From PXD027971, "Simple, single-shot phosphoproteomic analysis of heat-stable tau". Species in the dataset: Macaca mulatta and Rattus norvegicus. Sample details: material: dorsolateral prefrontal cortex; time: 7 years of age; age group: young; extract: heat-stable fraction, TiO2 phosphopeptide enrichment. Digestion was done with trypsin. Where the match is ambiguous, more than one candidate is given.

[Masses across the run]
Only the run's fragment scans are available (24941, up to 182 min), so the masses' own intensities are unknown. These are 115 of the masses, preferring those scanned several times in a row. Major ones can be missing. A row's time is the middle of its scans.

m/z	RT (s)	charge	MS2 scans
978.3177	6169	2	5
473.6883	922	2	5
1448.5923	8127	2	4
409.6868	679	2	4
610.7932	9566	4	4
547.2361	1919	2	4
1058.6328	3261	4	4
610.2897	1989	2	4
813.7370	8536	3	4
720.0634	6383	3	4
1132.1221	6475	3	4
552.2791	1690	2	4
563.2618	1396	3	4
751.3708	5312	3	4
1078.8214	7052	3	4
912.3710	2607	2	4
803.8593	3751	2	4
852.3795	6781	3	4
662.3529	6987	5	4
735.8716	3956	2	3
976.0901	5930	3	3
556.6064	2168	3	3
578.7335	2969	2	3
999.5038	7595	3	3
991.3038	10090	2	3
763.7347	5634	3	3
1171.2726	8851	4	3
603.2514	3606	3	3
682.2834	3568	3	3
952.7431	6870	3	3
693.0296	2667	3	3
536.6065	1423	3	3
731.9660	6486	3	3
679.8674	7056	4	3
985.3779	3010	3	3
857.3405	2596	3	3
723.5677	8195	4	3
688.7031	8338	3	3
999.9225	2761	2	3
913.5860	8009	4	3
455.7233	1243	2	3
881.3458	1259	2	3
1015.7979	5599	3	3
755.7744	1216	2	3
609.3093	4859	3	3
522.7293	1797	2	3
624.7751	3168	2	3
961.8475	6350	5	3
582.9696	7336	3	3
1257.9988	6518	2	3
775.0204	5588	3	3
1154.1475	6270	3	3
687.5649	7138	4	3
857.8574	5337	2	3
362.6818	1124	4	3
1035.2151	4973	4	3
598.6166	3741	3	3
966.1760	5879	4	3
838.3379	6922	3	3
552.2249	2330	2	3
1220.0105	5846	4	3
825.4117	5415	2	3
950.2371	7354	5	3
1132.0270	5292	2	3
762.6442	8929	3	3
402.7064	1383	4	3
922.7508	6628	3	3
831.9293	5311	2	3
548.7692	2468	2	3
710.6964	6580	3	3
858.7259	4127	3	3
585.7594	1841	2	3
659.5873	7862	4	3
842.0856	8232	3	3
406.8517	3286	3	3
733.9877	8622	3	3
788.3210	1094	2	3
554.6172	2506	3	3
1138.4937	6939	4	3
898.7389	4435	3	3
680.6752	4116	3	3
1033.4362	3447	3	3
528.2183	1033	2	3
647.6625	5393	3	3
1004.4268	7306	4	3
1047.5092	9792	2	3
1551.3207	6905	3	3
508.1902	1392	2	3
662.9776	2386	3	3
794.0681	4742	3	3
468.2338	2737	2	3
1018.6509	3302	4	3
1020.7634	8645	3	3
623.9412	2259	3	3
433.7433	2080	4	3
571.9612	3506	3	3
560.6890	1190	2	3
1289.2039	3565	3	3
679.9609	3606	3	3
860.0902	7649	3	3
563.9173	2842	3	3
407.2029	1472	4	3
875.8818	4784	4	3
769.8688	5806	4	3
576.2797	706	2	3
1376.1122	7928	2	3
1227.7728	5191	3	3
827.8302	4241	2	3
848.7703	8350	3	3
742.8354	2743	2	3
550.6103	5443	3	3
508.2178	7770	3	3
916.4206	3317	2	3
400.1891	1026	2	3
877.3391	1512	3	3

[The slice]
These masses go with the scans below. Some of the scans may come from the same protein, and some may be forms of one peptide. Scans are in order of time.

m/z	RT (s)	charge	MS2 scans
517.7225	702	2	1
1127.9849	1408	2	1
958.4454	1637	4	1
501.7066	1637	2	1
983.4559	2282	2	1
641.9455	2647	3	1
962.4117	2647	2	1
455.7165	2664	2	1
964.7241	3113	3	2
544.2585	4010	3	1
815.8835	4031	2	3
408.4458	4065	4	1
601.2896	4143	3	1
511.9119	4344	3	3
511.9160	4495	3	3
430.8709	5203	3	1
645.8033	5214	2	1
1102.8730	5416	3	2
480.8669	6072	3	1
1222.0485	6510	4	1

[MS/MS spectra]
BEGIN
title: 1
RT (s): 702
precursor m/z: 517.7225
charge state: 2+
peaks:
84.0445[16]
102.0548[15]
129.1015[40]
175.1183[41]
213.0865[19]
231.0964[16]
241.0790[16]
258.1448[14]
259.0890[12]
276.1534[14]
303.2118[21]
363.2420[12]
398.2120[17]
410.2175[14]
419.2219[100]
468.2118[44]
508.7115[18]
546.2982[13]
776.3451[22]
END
Interpretation: EEDDNEKR
Confidence: high, 98%
Peaks accounted for: 175.1183: y1 | 303.2118: y2 | 546.2982: y4 | 776.3451: y6 | 259.0890: b2 | 241.0790: b2-H2O | 102.0548: a1 | 231.0964: a2 | 508.7115: p-H2O++ | 84.0445: E-H2O immonium

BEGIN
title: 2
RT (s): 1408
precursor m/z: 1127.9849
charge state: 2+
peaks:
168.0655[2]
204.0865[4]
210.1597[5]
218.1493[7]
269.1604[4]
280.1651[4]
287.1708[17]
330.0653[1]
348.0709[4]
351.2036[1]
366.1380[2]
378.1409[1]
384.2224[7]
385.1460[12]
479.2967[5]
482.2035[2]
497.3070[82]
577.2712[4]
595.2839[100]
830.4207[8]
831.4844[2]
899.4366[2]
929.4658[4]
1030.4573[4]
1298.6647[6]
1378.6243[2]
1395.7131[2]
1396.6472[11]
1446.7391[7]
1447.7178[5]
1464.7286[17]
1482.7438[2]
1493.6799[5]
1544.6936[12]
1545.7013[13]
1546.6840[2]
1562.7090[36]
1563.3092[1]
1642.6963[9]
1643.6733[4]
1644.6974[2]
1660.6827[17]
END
Interpretation: GIT[+79.9663]QNALDY[+79.9663]MKKHIPS[+79.9663]AK
Confidence: low, 40%
Other candidates: something else, low, 60%
Peaks accounted for: 218.1493: y2 | 385.1460: y3 | 482.2035: y4 | 595.2839: y5 | 1660.6827: b13 | 287.1708: y3-H3PO4 | 384.2224: y4-H3PO4 | 497.3070: y5-H3PO4 | 577.2712: y5-H2O | 1644.6974: y13-NH3 | 1562.7090: b13-H3PO4 | 1642.6963: b13-H2O | 1643.6733: b13-NH3 | 378.1409: internal IPS[+79.9663]

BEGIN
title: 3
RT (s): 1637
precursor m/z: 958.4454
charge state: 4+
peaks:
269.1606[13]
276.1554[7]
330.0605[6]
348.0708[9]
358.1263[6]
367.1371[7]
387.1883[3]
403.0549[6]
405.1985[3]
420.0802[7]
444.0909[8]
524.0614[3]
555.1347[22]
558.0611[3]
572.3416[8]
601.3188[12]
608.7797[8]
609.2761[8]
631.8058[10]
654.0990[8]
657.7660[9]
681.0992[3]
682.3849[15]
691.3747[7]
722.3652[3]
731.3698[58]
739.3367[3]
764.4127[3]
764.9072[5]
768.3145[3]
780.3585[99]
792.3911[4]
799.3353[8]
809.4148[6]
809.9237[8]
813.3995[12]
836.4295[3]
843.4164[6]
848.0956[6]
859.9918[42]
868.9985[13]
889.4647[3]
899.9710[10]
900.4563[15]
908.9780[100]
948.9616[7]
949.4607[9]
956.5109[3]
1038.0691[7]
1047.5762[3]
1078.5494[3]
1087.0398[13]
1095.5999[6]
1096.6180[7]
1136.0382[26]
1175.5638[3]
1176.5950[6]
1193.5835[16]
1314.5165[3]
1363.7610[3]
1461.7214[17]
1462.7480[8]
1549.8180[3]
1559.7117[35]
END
Interpretation: unassigned

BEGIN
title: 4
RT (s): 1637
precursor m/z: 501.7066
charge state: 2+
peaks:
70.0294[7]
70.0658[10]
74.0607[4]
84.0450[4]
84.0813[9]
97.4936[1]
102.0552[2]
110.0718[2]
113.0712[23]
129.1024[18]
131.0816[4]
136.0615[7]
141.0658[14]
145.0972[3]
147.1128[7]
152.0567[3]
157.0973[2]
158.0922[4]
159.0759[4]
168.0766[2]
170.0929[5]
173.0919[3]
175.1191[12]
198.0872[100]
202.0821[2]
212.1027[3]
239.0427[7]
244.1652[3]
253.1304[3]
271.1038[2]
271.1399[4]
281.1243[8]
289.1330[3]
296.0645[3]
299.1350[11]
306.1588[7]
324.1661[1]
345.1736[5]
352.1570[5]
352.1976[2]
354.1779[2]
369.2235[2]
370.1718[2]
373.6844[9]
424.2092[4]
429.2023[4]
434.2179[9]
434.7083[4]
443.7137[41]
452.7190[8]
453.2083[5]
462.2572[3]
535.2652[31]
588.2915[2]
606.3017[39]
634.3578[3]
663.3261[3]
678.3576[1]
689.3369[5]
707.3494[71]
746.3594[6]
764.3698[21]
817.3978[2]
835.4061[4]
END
Interpretation: S[+79.9663]AGTATQMR
Confidence: high, 99%
Peaks accounted for: 175.1191: y1 | 306.1588: y2 | 434.2179: y3 | 535.2652: y4 | 606.3017: y5 | 707.3494: y6 | 354.1779: y6++ | 764.3698: y7 | 835.4061: y8 | 239.0427: b2 | 296.0645: b3 | 158.0922: y1-NH3 | 289.1330: y2-NH3 | 588.2915: y5-H2O | 689.3369: y6-H2O | 345.1736: y6-H2O++ | 746.3594: y7-H2O | 373.6844: y7-H2O++ | 817.3978: y8-H2O | 141.0658: b2-H3PO4 | 198.0872: b3-H3PO4 | 299.1350: b4-H3PO4 | 370.1718: b5-H3PO4 | 452.7190: p-H3PO4++ | 131.0816: internal GT-CO | 145.0972: internal TA-CO | 159.0759: internal GT | 173.0919: internal TA | 74.0607: T immonium | 84.0450: Q-NH3 immonium

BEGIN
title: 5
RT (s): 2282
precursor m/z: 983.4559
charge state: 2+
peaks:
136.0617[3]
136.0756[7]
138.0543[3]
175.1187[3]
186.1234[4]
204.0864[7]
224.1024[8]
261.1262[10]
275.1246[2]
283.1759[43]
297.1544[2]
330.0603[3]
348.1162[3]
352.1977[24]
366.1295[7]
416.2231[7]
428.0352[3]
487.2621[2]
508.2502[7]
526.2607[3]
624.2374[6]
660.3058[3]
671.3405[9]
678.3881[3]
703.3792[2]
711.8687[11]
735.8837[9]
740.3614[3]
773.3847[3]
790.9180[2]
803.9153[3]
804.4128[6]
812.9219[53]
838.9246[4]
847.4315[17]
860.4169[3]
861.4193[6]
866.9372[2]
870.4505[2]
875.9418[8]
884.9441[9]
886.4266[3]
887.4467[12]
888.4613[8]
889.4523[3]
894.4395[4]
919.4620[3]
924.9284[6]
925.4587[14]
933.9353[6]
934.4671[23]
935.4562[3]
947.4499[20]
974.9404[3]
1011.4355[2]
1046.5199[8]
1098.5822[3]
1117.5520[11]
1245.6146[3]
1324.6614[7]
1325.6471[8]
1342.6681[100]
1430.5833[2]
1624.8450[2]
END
Interpretation: SSS[+79.9663]PGKPQAVSSLSSSHSR
Confidence: fairly high, 95%
Peaks accounted for: 175.1187: y1 | 660.3058: y6 | 773.3847: y7 | 860.4169: y8 | 947.4499: y9 | 1046.5199: y10 | 1117.5520: y11 | 1245.6146: y12 | 1342.6681: y13 | 735.8837: y14++ | 1624.8450: y16 | 812.9219: y16++ | 624.2374: b6 | 1324.6614: y13-H2O | 1325.6471: y13-NH3 | 803.9153: y16-H2O++ | 804.4128: y16-NH3++ | 847.4315: y17-H3PO4++ | 526.2607: b6-H3PO4 | 934.4671: p-H3PO4++ | 974.9404: p-NH3++ | 186.1234: internal GK | 283.1759: internal PGK | 297.1544: internal PQA

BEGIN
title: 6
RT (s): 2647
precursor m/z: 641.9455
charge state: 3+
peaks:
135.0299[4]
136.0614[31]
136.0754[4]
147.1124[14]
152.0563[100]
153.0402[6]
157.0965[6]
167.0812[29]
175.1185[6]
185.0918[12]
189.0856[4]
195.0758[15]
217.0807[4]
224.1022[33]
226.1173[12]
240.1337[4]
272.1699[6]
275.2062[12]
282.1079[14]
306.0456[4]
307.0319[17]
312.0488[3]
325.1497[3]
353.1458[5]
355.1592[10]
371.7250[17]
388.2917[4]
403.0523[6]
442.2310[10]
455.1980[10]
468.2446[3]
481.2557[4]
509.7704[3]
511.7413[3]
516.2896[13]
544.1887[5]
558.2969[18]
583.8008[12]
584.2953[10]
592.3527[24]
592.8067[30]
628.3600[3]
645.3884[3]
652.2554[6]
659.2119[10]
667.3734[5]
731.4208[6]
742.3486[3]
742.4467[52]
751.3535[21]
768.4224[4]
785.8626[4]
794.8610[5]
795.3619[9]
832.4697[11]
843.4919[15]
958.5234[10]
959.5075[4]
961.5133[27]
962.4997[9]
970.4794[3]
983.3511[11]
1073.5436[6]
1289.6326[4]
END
Interpretation: ASPS[+79.9663]PDDTDDTPQELKK
Confidence: medium, 65%
Other candidates: AS[+79.9663]PSPDDTDDTPQELKK, very low, 35%
Positional isomers that this scan does not fully resolve.
Peaks accounted for (top candidate): 147.1124: y1 | 275.2062: y2 | 388.2917: y3 | 645.3884: y5 | 742.4467: y6 | 371.7250: y6++ | 843.4919: y7 | 958.5234: y8 | 1073.5436: y9 | 1289.6326: y11 | 751.3535: y13++ | 628.3600: y5-NH3 | 742.3486: y13-H2O++ | 785.8626: y14-H3PO4++ | 325.1497: b4-H3PO4 | 652.2554: b7-H3PO4 | 983.3511: b10-H3PO4 | 355.1592: internal PQE | 468.2446: internal PQEL | 544.1887: internal PDDTD | 659.2119: internal PDDTDD

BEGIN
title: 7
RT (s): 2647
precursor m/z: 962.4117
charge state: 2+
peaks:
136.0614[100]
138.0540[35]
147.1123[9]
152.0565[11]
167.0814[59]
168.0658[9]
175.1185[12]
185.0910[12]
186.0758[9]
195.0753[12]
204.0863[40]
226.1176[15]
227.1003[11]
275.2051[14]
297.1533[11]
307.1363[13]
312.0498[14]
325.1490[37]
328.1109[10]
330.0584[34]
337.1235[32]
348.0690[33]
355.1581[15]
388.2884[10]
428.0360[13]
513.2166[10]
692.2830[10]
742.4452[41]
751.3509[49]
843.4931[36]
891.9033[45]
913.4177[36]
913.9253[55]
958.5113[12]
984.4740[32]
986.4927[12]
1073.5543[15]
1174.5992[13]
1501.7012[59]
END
Interpretation: ASPS[+79.9663]PDDTDDTPQELKK
Confidence: medium, 80%
Other candidates: AS[+79.9663]PSPDDTDDTPQELKK, very low, 15%
Positional isomers that this scan does not fully resolve.
Peaks accounted for (top candidate): 147.1123: y1 | 275.2051: y2 | 388.2884: y3 | 742.4452: y6 | 843.4931: y7 | 958.5113: y8 | 1073.5543: y9 | 1174.5992: y10 | 1501.7012: y13 | 751.3509: y13++ | 325.1490: b4-H3PO4 | 913.4177: p-H3PO4++ | 328.1109: internal PDD | 355.1581: internal PQE | 913.9253: p-H3PO4++ isotope

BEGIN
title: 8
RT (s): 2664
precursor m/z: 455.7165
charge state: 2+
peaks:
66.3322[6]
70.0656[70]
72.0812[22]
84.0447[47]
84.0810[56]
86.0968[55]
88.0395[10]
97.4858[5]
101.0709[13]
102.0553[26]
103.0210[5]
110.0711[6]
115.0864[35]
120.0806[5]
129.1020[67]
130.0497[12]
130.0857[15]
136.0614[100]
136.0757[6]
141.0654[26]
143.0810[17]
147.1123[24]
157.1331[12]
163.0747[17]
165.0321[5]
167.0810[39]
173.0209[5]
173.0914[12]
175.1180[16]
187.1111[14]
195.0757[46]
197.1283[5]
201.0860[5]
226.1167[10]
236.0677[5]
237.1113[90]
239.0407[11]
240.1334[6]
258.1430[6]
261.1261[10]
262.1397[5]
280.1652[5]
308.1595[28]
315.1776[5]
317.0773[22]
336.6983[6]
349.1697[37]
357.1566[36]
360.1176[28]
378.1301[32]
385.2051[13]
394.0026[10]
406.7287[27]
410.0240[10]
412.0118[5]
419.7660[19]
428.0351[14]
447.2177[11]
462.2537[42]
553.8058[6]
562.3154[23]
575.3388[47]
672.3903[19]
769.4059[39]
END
Interpretation: AS[+79.9663]PLLSDK
Confidence: high, 99%
Peaks accounted for: 147.1123: y1 | 262.1397: y2 | 349.1697: y3 | 462.2537: y4 | 575.3388: y5 | 672.3903: y6 | 336.6983: y6++ | 239.0407: b2 | 129.1020: y1-H2O | 130.0857: y1-NH3 | 141.0654: b2-H3PO4 | 406.7287: p-H3PO4++ | 70.0656: P immonium | 84.0810: K-NH3 immonium | 86.0968: L/I immonium | 88.0395: D immonium

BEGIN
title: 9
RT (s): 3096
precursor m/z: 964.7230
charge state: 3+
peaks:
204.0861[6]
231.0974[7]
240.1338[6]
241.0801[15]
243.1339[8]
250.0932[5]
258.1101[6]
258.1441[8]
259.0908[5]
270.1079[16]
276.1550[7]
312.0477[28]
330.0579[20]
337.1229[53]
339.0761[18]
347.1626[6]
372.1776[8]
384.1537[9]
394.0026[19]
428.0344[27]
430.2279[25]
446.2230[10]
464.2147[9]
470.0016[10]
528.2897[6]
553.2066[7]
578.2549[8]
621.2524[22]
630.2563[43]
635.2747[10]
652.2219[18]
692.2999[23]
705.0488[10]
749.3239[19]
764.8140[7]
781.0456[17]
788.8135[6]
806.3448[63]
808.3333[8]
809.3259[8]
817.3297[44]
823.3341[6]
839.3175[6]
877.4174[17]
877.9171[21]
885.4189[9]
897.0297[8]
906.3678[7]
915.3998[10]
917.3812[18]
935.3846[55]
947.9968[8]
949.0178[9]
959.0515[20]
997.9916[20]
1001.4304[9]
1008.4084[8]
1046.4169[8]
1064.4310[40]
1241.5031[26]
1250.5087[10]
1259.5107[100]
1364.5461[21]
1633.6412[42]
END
Interpretation: EEDDNEKRQDPGDNWEEGGGGGGGMEK
Confidence: high, 99%
Peaks accounted for: 276.1550: y2 | 464.2147: y4 | 578.2549: y6 | 635.2747: y7 | 692.2999: y8 | 749.3239: y9 | 806.3448: y10 | 935.3846: y11 | 1064.4310: y12 | 1250.5087: y13 | 1364.5461: y14 | 1633.6412: y17 | 817.3297: y17++ | 259.0908: b2 | 1259.5107: b10 | 630.2563: b10++ | 764.8140: b13++ | 258.1441: y2-H2O | 917.3812: y11-H2O | 1046.4169: y12-H2O | 808.3333: y17-H2O++ | 1008.4084: y20-NH3++ | 241.0801: b2-H2O | 1241.5031: b10-H2O | 621.2524: b10-H2O++ | 906.3678: b15-NH3++ | 231.0974: a2 | 959.0515: p-NH3+++ | 270.1079: internal DPG | 528.2897: internal NEKR

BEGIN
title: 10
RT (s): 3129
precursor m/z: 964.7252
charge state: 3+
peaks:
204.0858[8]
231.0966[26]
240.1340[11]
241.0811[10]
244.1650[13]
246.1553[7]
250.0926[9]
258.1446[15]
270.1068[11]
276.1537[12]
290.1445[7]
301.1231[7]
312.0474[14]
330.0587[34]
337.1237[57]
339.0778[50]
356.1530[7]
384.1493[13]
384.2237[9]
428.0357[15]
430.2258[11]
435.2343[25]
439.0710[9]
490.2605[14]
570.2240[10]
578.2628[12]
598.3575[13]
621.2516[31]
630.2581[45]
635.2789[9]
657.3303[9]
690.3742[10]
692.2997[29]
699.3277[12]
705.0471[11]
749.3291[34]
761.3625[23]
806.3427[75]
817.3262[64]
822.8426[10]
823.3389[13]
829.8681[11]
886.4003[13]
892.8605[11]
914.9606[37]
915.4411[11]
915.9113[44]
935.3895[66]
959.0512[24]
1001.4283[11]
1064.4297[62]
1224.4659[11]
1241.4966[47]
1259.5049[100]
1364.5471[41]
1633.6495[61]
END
The same precursor as scan 9. Recurring here: that scan's y8, y9, y10, y11, y12, y14, y17 and y17++.
Interpretation: EEDDNEKRQDPGDNWEEGGGGGGGMEK
Confidence: fairly high, 90%
Peaks accounted for: 276.1537: y2 | 578.2628: y6 | 635.2789: y7 | 692.2997: y8 | 749.3291: y9 | 806.3427: y10 | 935.3895: y11 | 1064.4297: y12 | 1364.5471: y14 | 1633.6495: y17 | 817.3262: y17++ | 1259.5049: b10 | 630.2581: b10++ | 258.1446: y2-H2O | 241.0811: b2-H2O | 1241.4966: b10-H2O | 621.2516: b10-H2O++ | 231.0966: a2 | 959.0512: p-NH3+++ | 270.1068: internal DPG | 384.1493: internal PGDN | 570.2240: internal PGDNW

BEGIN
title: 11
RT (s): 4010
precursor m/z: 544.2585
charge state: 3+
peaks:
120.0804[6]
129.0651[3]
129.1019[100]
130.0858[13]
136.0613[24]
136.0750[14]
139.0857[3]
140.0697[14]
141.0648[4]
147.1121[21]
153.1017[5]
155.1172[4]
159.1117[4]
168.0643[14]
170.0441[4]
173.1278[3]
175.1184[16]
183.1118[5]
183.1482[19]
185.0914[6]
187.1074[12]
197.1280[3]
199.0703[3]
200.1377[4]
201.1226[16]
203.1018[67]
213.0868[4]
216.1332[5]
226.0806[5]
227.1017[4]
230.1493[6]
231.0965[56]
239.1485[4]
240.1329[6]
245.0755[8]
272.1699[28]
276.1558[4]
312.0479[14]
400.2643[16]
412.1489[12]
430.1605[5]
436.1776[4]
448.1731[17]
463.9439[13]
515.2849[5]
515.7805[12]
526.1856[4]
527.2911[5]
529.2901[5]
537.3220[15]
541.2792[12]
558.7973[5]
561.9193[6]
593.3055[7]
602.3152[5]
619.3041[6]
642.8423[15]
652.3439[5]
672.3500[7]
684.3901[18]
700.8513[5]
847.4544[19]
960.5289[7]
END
Interpretation: TEVSSS[+79.9663]IYFHKPR
Confidence: fairly high, 85%
Other candidates: TEVSS[+79.9663]SIYFHKPR, very low, 15%
Positional isomers that this scan does not fully resolve.
Peaks accounted for (top candidate): 175.1184: y1 | 272.1699: y2 | 400.2643: y3 | 537.3220: y4 | 684.3901: y5 | 847.4544: y6 | 960.5289: y7 | 231.0965: b2 | 515.2849: y8-H3PO4++ | 558.7973: y9-H3PO4++ | 602.3152: y10-H3PO4++ | 213.0868: b2-H2O | 203.1018: a2 | 120.0804: F immonium | 136.0750: Y immonium

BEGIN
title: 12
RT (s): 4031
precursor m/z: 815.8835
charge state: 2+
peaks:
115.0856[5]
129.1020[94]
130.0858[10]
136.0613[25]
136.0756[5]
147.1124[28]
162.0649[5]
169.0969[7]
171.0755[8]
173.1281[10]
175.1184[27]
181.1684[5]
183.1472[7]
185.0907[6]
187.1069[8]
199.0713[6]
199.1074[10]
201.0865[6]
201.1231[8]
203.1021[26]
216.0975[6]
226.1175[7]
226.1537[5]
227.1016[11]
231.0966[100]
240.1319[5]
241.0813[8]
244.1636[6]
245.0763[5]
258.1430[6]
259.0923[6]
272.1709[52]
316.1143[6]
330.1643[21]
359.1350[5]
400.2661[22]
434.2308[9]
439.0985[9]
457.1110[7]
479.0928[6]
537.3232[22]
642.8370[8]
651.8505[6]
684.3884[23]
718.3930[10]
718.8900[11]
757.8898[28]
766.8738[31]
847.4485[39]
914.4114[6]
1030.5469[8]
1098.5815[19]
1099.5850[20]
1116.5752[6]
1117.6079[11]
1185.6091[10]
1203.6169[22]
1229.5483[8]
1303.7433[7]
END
The same neutral mass as scan 11, in a different charge state and at about the same time. A modification may sit on another residue here, which would move the fragments between the two sites. Recurring here: that scan's b2, y1, y2, y3, y4, y5 and y6.
Interpretation: TEVSS[+79.9663]SIYFHKPR
Confidence: low, 55%
Other candidates: TEVS[+79.9663]SSIYFHKPR, very low, 25%; TEVSSS[+79.9663]IYFHKPR, very low, 20%
Positional isomers that this scan does not fully resolve.
Peaks accounted for (top candidate): 175.1184: y1 | 272.1709: y2 | 400.2661: y3 | 537.3232: y4 | 684.3884: y5 | 847.4485: y6 | 231.0966: b2 | 330.1643: b3 | 1030.5469: y8-NH3 | 1203.6169: y10-H3PO4 | 651.8505: y11-H3PO4++ | 203.1021: a2 | 169.0969: internal VS-H2O | 173.1281: internal SI-CO | 187.1069: internal VS | 201.1231: internal SI | 226.1537: internal KP | 136.0756: Y immonium

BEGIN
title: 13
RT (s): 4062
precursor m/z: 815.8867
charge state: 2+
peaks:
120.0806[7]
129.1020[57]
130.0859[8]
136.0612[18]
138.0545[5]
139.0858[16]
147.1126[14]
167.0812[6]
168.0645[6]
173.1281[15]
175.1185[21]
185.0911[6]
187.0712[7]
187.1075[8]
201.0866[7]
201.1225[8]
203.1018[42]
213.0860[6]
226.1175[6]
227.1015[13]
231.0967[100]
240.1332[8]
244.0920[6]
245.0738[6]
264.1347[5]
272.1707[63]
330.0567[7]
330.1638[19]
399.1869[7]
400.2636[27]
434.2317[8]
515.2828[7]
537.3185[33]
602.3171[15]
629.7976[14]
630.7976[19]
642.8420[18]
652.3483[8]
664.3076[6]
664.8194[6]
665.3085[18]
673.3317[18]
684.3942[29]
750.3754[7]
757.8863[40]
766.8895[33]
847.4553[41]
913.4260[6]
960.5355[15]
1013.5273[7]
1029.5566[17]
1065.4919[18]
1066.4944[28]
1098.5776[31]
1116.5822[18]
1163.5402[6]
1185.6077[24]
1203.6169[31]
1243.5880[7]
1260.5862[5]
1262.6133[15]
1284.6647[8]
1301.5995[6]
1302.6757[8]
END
Same neutral mass as scan 11, in a different charge state. Recurring here: that scan's b2, y1, y2, y3, y4, y5, y6 and y7.
Interpretation: TEVSSS[+79.9663]IYFHKPR
Confidence: high, 98%
Peaks accounted for: 175.1185: y1 | 272.1707: y2 | 400.2636: y3 | 537.3185: y4 | 684.3942: y5 | 847.4553: y6 | 960.5355: y7 | 1301.5995: y10 | 231.0967: b2 | 330.1638: b3 | 1029.5566: y8-H3PO4 | 515.2828: y8-H3PO4++ | 1116.5822: y9-H3PO4 | 1203.6169: y10-H3PO4 | 602.3171: y10-H3PO4++ | 1302.6757: y11-H3PO4 | 213.0860: b2-H2O | 399.1869: b4-H2O | 203.1018: a2 | 766.8895: p-H3PO4++ | 187.1075: internal VS | 120.0806: F immonium

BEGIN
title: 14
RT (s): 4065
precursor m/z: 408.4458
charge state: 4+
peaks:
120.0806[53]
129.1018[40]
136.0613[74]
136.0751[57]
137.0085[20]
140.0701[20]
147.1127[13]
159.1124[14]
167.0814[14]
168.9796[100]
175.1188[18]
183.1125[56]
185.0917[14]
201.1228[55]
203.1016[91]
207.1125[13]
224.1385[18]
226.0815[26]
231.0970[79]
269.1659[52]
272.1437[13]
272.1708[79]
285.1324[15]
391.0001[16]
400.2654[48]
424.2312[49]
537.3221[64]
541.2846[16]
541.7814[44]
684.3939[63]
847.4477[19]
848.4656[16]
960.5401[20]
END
Same neutral mass as scan 11, at another charge. A modification may sit on another residue here, which would move the fragments between the two sites. Recurring here: that scan's b2, y1, y2, y3, y4, y5, y6 and y7.
Interpretation: TEVS[+79.9663]SSIYFHKPR
Confidence: low, 50%
Other candidates: TEVSS[+79.9663]SIYFHKPR, very low, 30%; TEVSSS[+79.9663]IYFHKPR, very low, 15%
Positional isomers that this scan does not fully resolve.
Peaks accounted for (top candidate): 175.1188: y1 | 272.1708: y2 | 400.2654: y3 | 537.3221: y4 | 269.1659: y4++ | 684.3939: y5 | 847.4477: y6 | 424.2312: y6++ | 960.5401: y7 | 231.0970: b2 | 203.1016: a2 | 183.1125: internal SI-H2O | 201.1228: internal SI | 285.1324: internal FH | 120.0806: F immonium | 136.0751: Y immonium

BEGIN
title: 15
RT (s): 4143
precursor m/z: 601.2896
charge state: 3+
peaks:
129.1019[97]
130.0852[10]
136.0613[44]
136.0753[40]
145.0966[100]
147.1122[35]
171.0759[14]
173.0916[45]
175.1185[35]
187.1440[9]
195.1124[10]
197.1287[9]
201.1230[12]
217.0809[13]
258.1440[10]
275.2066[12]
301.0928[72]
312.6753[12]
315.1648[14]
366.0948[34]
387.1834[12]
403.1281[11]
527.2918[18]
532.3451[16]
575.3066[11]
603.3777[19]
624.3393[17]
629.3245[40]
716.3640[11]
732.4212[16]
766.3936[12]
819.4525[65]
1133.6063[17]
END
Interpretation: TAS[+79.9663]ESISNLSEAGSIKK
Confidence: low, 50%
Other candidates: TASES[+79.9663]ISNLSEAGSIKK, low, 40%
Positional isomers that this scan does not fully resolve.
Peaks accounted for (top candidate): 147.1122: y1 | 275.2066: y2 | 532.3451: y5 | 603.3777: y6 | 732.4212: y7 | 819.4525: y8 | 1133.6063: y11 | 173.0916: b2 | 129.1019: y1-H2O | 130.0852: y1-NH3 | 766.3936: y15-H3PO4++ | 145.0966: a2 | 258.1440: internal GSI | 315.1648: internal ISN

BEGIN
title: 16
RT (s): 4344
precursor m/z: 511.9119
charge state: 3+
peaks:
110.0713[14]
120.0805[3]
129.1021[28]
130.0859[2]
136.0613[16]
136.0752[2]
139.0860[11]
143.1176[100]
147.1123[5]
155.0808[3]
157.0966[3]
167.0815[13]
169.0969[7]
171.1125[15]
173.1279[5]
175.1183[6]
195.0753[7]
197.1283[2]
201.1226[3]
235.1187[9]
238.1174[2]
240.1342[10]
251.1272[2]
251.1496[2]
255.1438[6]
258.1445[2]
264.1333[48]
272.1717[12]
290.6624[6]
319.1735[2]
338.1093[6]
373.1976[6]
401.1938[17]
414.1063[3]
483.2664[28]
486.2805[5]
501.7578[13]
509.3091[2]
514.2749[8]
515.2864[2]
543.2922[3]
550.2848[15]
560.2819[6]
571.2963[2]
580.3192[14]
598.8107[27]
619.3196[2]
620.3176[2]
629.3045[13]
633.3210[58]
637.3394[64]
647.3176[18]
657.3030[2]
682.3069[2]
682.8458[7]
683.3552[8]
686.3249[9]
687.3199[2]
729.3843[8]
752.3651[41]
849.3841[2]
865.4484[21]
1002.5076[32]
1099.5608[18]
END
Interpretation: AVS[+79.9663]PPHLDGPPNPR
Confidence: high, 99%
Peaks accounted for: 175.1183: y1 | 272.1717: y2 | 483.2664: y4 | 580.3192: y5 | 290.6624: y5++ | 637.3394: y6 | 319.1735: y6++ | 752.3651: y7 | 865.4484: y8 | 1002.5076: y9 | 501.7578: y9++ | 1099.5608: y10 | 550.2848: y10++ | 598.8107: y11++ | 682.3069: y12++ | 171.1125: b2 | 338.1093: b3 | 255.1438: y2-NH3 | 620.3176: y6-NH3 | 633.3210: y12-H3PO4++ | 240.1342: b3-H3PO4 | 571.2963: b6-H3PO4 | 143.1176: a2 | 155.0808: internal GP | 235.1187: internal PH | 251.1496: internal HL | 560.2819: internal PPHLD | 110.0713: H immonium

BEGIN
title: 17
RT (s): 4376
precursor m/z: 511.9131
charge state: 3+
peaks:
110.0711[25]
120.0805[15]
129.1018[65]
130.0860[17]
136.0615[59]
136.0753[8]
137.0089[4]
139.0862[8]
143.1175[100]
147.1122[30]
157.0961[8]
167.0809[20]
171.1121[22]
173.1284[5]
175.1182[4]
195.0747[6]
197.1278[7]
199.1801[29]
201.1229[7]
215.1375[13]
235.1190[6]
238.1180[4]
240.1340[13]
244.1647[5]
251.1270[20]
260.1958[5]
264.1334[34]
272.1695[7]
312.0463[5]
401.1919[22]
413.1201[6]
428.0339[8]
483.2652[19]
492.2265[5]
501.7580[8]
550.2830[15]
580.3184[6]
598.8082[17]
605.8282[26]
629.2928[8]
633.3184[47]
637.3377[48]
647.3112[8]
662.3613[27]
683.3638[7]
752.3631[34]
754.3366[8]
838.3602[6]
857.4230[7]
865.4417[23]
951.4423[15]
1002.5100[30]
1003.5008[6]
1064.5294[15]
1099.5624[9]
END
The same precursor as scan 16. The peaks in common include scan 16's y6, y7, y8, y9, y9++, y10, y10++ and y11++.
Interpretation: AVS[+79.9663]PPHLDGPPNPR
Confidence: high, 99%
Peaks accounted for: 175.1182: y1 | 272.1695: y2 | 483.2652: y4 | 580.3184: y5 | 637.3377: y6 | 752.3631: y7 | 865.4417: y8 | 1002.5100: y9 | 501.7580: y9++ | 1099.5624: y10 | 550.2830: y10++ | 598.8082: y11++ | 171.1121: b2 | 633.3184: y12-H3PO4++ | 240.1340: b3-H3PO4 | 143.1175: a2 | 235.1190: internal PH | 110.0711: H immonium

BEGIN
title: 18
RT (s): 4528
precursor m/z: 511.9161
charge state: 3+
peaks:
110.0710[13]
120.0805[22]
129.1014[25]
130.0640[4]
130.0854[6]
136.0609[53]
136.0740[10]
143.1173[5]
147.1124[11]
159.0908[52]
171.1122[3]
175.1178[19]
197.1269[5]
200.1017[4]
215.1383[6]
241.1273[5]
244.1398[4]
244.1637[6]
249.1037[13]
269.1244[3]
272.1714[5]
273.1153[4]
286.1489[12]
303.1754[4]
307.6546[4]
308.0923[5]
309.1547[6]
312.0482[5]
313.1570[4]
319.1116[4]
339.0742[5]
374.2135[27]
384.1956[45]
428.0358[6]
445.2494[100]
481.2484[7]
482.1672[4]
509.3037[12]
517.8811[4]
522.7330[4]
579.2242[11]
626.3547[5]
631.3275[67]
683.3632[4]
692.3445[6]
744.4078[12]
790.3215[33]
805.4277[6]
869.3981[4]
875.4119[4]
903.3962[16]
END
Interpretation: SRS[+79.9663]APPNLWAAQR
Confidence: fairly high, 90%
Other candidates: S[+79.9663]RSAPPNLWAAQR, very low, 5%
Positional isomers that this scan does not fully resolve.
Peaks accounted for (top candidate): 175.1178: y1 | 303.1754: y2 | 374.2135: y3 | 445.2494: y4 | 631.3275: y5 | 744.4078: y6 | 244.1398: b2 | 482.1672: b4 | 579.2242: b5 | 790.3215: b7 | 903.3962: b8 | 286.1489: y2-NH3 | 307.6546: y5-NH3++ | 313.1570: b3-H3PO4 | 384.1956: b4-H3PO4 | 481.2484: b5-H3PO4 | 241.1273: b5-H3PO4++ | 692.3445: b7-H3PO4 | 805.4277: b8-H3PO4 | 875.4119: a8 | 200.1017: internal AQ | 309.1547: internal PPN | 159.0908: W immonium

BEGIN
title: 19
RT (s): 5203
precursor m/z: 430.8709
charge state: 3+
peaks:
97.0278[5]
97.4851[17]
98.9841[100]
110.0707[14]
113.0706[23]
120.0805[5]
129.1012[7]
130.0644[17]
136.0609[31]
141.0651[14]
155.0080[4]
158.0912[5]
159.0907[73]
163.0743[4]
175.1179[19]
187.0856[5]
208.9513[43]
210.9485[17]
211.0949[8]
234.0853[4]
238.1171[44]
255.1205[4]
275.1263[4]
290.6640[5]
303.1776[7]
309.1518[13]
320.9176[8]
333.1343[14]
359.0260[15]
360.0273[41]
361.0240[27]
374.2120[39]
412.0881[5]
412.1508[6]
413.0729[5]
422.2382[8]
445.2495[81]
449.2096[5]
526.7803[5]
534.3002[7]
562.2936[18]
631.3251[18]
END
Against scan 18, this peptide measures about 243.14 Da lighter. The peaks in common include scan 18's y1, y2, y3, y4 and y5.
Interpretation: S[+79.9663]APPNLWAAQR
Confidence: high, 99%
Peaks accounted for: 175.1179: y1 | 303.1776: y2 | 374.2120: y3 | 445.2495: y4 | 631.3251: y5 | 526.7803: y9++ | 562.2936: y10++ | 158.0912: y1-NH3 | 141.0651: b2-H3PO4 | 238.1171: b3-H3PO4 | 449.2096: b5-H3PO4 | 309.1518: internal PPN | 422.2382: internal PPNL | 159.0907: W immonium

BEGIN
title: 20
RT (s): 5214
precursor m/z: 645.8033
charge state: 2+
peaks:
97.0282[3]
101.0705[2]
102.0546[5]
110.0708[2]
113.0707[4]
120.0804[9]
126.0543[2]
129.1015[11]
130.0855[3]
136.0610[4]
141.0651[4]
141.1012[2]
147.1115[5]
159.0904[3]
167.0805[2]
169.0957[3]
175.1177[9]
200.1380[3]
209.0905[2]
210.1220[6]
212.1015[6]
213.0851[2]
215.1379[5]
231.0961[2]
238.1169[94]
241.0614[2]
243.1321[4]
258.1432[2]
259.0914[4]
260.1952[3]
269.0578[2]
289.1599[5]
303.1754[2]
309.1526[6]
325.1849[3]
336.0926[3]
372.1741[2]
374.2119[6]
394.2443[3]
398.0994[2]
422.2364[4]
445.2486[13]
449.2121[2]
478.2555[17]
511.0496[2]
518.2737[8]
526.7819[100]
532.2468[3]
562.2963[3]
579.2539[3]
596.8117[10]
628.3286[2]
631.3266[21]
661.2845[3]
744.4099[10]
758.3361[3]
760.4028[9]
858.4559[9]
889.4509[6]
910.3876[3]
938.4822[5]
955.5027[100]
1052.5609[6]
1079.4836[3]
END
The same neutral mass as scan 19, in a different charge state and at about the same time. The peaks in common include scan 19's y1, y2, y3, y4, y5, y9++ and y10++.
Interpretation: S[+79.9663]APPNLWAAQR
Confidence: high, 99%
Peaks accounted for: 175.1177: y1 | 303.1754: y2 | 374.2119: y3 | 445.2486: y4 | 631.3266: y5 | 744.4099: y6 | 858.4559: y7 | 955.5027: y8 | 478.2555: y8++ | 1052.5609: y9 | 526.7819: y9++ | 562.2963: y10++ | 336.0926: b3 | 938.4822: y8-NH3 | 518.2737: y9-NH3++ | 141.0651: b2-H3PO4 | 238.1169: b3-H3PO4 | 449.2121: b5-H3PO4 | 596.8117: p-H3PO4++ | 141.1012: internal AP-CO | 169.0957: internal AP | 212.1015: internal PN | 309.1526: internal PPN | 325.1849: internal PNL | 422.2364: internal PPNL | 101.0705: Q immonium | 159.0904: W immonium

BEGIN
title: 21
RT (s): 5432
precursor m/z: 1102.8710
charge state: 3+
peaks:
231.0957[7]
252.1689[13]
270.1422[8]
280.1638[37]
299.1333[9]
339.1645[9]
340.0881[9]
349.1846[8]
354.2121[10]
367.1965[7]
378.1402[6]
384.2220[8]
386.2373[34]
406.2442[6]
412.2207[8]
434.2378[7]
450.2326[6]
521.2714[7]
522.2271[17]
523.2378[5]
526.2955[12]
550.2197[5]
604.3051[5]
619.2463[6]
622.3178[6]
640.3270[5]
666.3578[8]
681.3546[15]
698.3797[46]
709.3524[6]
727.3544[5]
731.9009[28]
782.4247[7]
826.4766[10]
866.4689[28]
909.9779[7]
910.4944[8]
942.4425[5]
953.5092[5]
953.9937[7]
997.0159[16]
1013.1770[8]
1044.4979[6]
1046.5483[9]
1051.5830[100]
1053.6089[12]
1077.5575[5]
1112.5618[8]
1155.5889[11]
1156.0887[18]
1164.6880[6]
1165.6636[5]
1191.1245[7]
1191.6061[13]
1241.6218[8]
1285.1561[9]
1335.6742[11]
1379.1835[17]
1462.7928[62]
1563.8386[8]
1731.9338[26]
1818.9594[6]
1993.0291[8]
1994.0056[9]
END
Interpretation: ATS[+79.9663]PLSTSTASMVSSSPATPSNIPQKPSQPAAK
Confidence: fairly high, 90%
Other candidates: AT[+79.9663]SPLSTSTASMVSSSPATPSNIPQKPSQPAAK, very low, 10%
Positional isomers that this scan does not fully resolve.
Peaks accounted for (top candidate): 386.2373: y4 | 698.3797: y7 | 826.4766: y8 | 1051.5830: y10 | 526.2955: y10++ | 1462.7928: y14 | 731.9009: y14++ | 1563.8386: y15 | 782.4247: y15++ | 1731.9338: y17 | 866.4689: y17++ | 1818.9594: y18 | 909.9779: y18++ | 953.5092: y19++ | 1993.0291: y20 | 997.0159: y20++ | 1046.5483: y21++ | 1155.5889: y23++ | 1241.6218: y25++ | 1285.1561: y26++ | 1335.6742: y27++ | 1379.1835: y28++ | 340.0881: b3 | 550.2197: b5 | 681.3546: y7-NH3 | 339.1645: b4-H3PO4 | 619.2463: b6-H2O | 640.3270: b7-H3PO4 | 727.3544: b8-H3PO4 | 522.2271: a5 | 270.1422: internal PAT | 299.1333: internal PSN | 354.2121: internal PQK | 367.1965: internal PATP | 378.1402: internal S[+79.9663]PL | 666.3578: internal PQKPSQ | 1156.0887: y23++ isotope

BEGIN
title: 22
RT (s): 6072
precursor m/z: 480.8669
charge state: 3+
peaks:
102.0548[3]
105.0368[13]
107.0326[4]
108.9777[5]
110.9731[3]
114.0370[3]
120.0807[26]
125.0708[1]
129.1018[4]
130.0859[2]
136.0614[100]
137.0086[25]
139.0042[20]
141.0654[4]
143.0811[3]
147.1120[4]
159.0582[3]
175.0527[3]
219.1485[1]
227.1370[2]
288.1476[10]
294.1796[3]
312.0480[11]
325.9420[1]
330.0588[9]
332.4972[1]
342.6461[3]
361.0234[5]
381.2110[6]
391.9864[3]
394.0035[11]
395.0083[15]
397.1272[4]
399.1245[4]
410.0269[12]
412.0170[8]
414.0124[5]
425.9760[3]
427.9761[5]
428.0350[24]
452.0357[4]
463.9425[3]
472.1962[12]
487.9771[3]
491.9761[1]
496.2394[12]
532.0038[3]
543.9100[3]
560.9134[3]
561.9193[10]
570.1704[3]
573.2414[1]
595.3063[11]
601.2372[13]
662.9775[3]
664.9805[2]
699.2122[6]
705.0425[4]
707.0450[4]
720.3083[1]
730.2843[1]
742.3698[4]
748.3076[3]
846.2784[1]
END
Interpretation: RMS[+79.9663]DEFVDSFK
Confidence: high, 99%
Peaks accounted for: 147.1120: y1 | 294.1796: y2 | 381.2110: y3 | 496.2394: y4 | 595.3063: y5 | 742.3698: y6 | 288.1476: b2 | 570.1704: b4 | 699.2122: b5 | 846.2784: b6 | 129.1018: y1-H2O | 130.0859: y1-NH3 | 472.1962: b4-H3PO4 | 601.2372: b5-H3PO4 | 748.3076: b6-H3PO4 | 102.0548: E immonium | 120.0807: F immonium

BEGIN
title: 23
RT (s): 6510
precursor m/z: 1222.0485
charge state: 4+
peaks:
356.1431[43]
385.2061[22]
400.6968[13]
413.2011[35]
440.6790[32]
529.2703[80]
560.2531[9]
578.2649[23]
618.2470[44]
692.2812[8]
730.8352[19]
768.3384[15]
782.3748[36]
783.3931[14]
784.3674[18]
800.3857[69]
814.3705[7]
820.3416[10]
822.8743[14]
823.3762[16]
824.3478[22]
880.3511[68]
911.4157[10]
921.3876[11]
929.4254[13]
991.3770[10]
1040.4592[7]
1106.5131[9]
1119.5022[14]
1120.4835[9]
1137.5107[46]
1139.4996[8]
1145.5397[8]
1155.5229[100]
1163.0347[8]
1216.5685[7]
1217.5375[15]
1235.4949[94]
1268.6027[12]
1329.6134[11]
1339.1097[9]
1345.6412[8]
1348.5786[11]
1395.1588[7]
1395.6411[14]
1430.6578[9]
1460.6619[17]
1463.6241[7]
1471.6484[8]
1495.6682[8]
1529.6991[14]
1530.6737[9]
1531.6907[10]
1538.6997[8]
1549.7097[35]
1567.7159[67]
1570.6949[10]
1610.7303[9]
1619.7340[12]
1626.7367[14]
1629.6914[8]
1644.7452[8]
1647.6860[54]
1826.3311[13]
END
Interpretation: unidentified

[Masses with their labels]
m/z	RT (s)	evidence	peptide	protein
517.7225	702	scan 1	EEDDNEKR	CDV3
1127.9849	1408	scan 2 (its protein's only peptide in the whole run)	GIT[+79.9663]QNALDY[+79.9663]MKKHIPS[+79.9663]AK (only a guess)	UBR4, if the peptide is right (rests on one peptide)
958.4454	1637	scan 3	unknown	-
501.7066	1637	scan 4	S[+79.9663]AGTATQMR	Bcl2 antagonist of cell death (G7NCI9)
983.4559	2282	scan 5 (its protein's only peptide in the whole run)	SSS[+79.9663]PGKPQAVSSLSSSHSR	AF4/FMR2 C-terminal homology domain-containing protein (G7MUB5) (rests on one peptide)
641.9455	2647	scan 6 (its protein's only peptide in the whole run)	ASPS[+79.9663]PDDTDDTPQELKK (site uncertain)	IPCEF1 (rests on one peptide)
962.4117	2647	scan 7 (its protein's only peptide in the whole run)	ASPS[+79.9663]PDDTDDTPQELKK (site uncertain)	IPCEF1 (rests on one peptide)
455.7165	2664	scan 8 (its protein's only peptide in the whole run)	AS[+79.9663]PLLSDK	Dedicator of cytokinesis protein 4 (G7MM49) (rests on one peptide)
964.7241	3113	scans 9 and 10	EEDDNEKRQDPGDNWEEGGGGGGGMEK	CDV3
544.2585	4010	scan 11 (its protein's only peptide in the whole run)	TEVSSS[+79.9663]IYFHKPR (site uncertain)	G-protein coupled receptors family 1 profile domain-containing protein (A0A8J8YNU6) (rests on one peptide)
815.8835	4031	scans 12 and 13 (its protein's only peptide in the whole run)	TEVSSS[+79.9663]IYFHKPR	G-protein coupled receptors family 1 profile domain-containing protein (A0A8J8YNU6) (rests on one peptide)
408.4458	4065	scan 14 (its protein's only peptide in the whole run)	TEVS[+79.9663]SSIYFHKPR (site uncertain)	G-protein coupled receptors family 1 profile domain-containing protein (A0A8J8YNU6) (rests on one peptide)
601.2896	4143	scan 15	TAS[+79.9663]ESISNLSEAGSIKK (site uncertain)	CLIP1
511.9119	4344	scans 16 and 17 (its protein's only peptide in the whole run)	AVS[+79.9663]PPHLDGPPNPR	Protein PML (G7NHK9) (rests on one peptide)
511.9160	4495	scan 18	SRS[+79.9663]APPNLWAAQR (site uncertain)	Bcl2 antagonist of cell death (G7NCI9)
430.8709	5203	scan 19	S[+79.9663]APPNLWAAQR	Bcl2 antagonist of cell death (G7NCI9)
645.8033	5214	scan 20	S[+79.9663]APPNLWAAQR	Bcl2 antagonist of cell death (G7NCI9)
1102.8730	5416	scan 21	ATS[+79.9663]PLSTSTASMVSSSPATPSNIPQKPSQPAAK (site uncertain)	CLIP1
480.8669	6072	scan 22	RMS[+79.9663]DEFVDSFK	Bcl2 antagonist of cell death (G7NCI9)
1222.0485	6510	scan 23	unknown	-

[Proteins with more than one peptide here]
- Scans 1, 9 and 10: 2 peptides of Protein CDV3 homolog isoform b (CDV3, F7HMA2). These scans cover residues 109-135 of its 257 residues.
- Scans 4, 18, 19, 20 and 22: 4 peptides of Bcl2 antagonist of cell death (EGK_06063, G7NCI9). These scans cover residues 97-109, 116-126 and 134-142 of its 168 residues.
- Scans 15 and 21: 2 peptides of CAP-Gly domain-containing linker protein 1 isoform a (CLIP1, H9FY73). These scans cover residues 145-177 and 191-207 of its 1429 residues.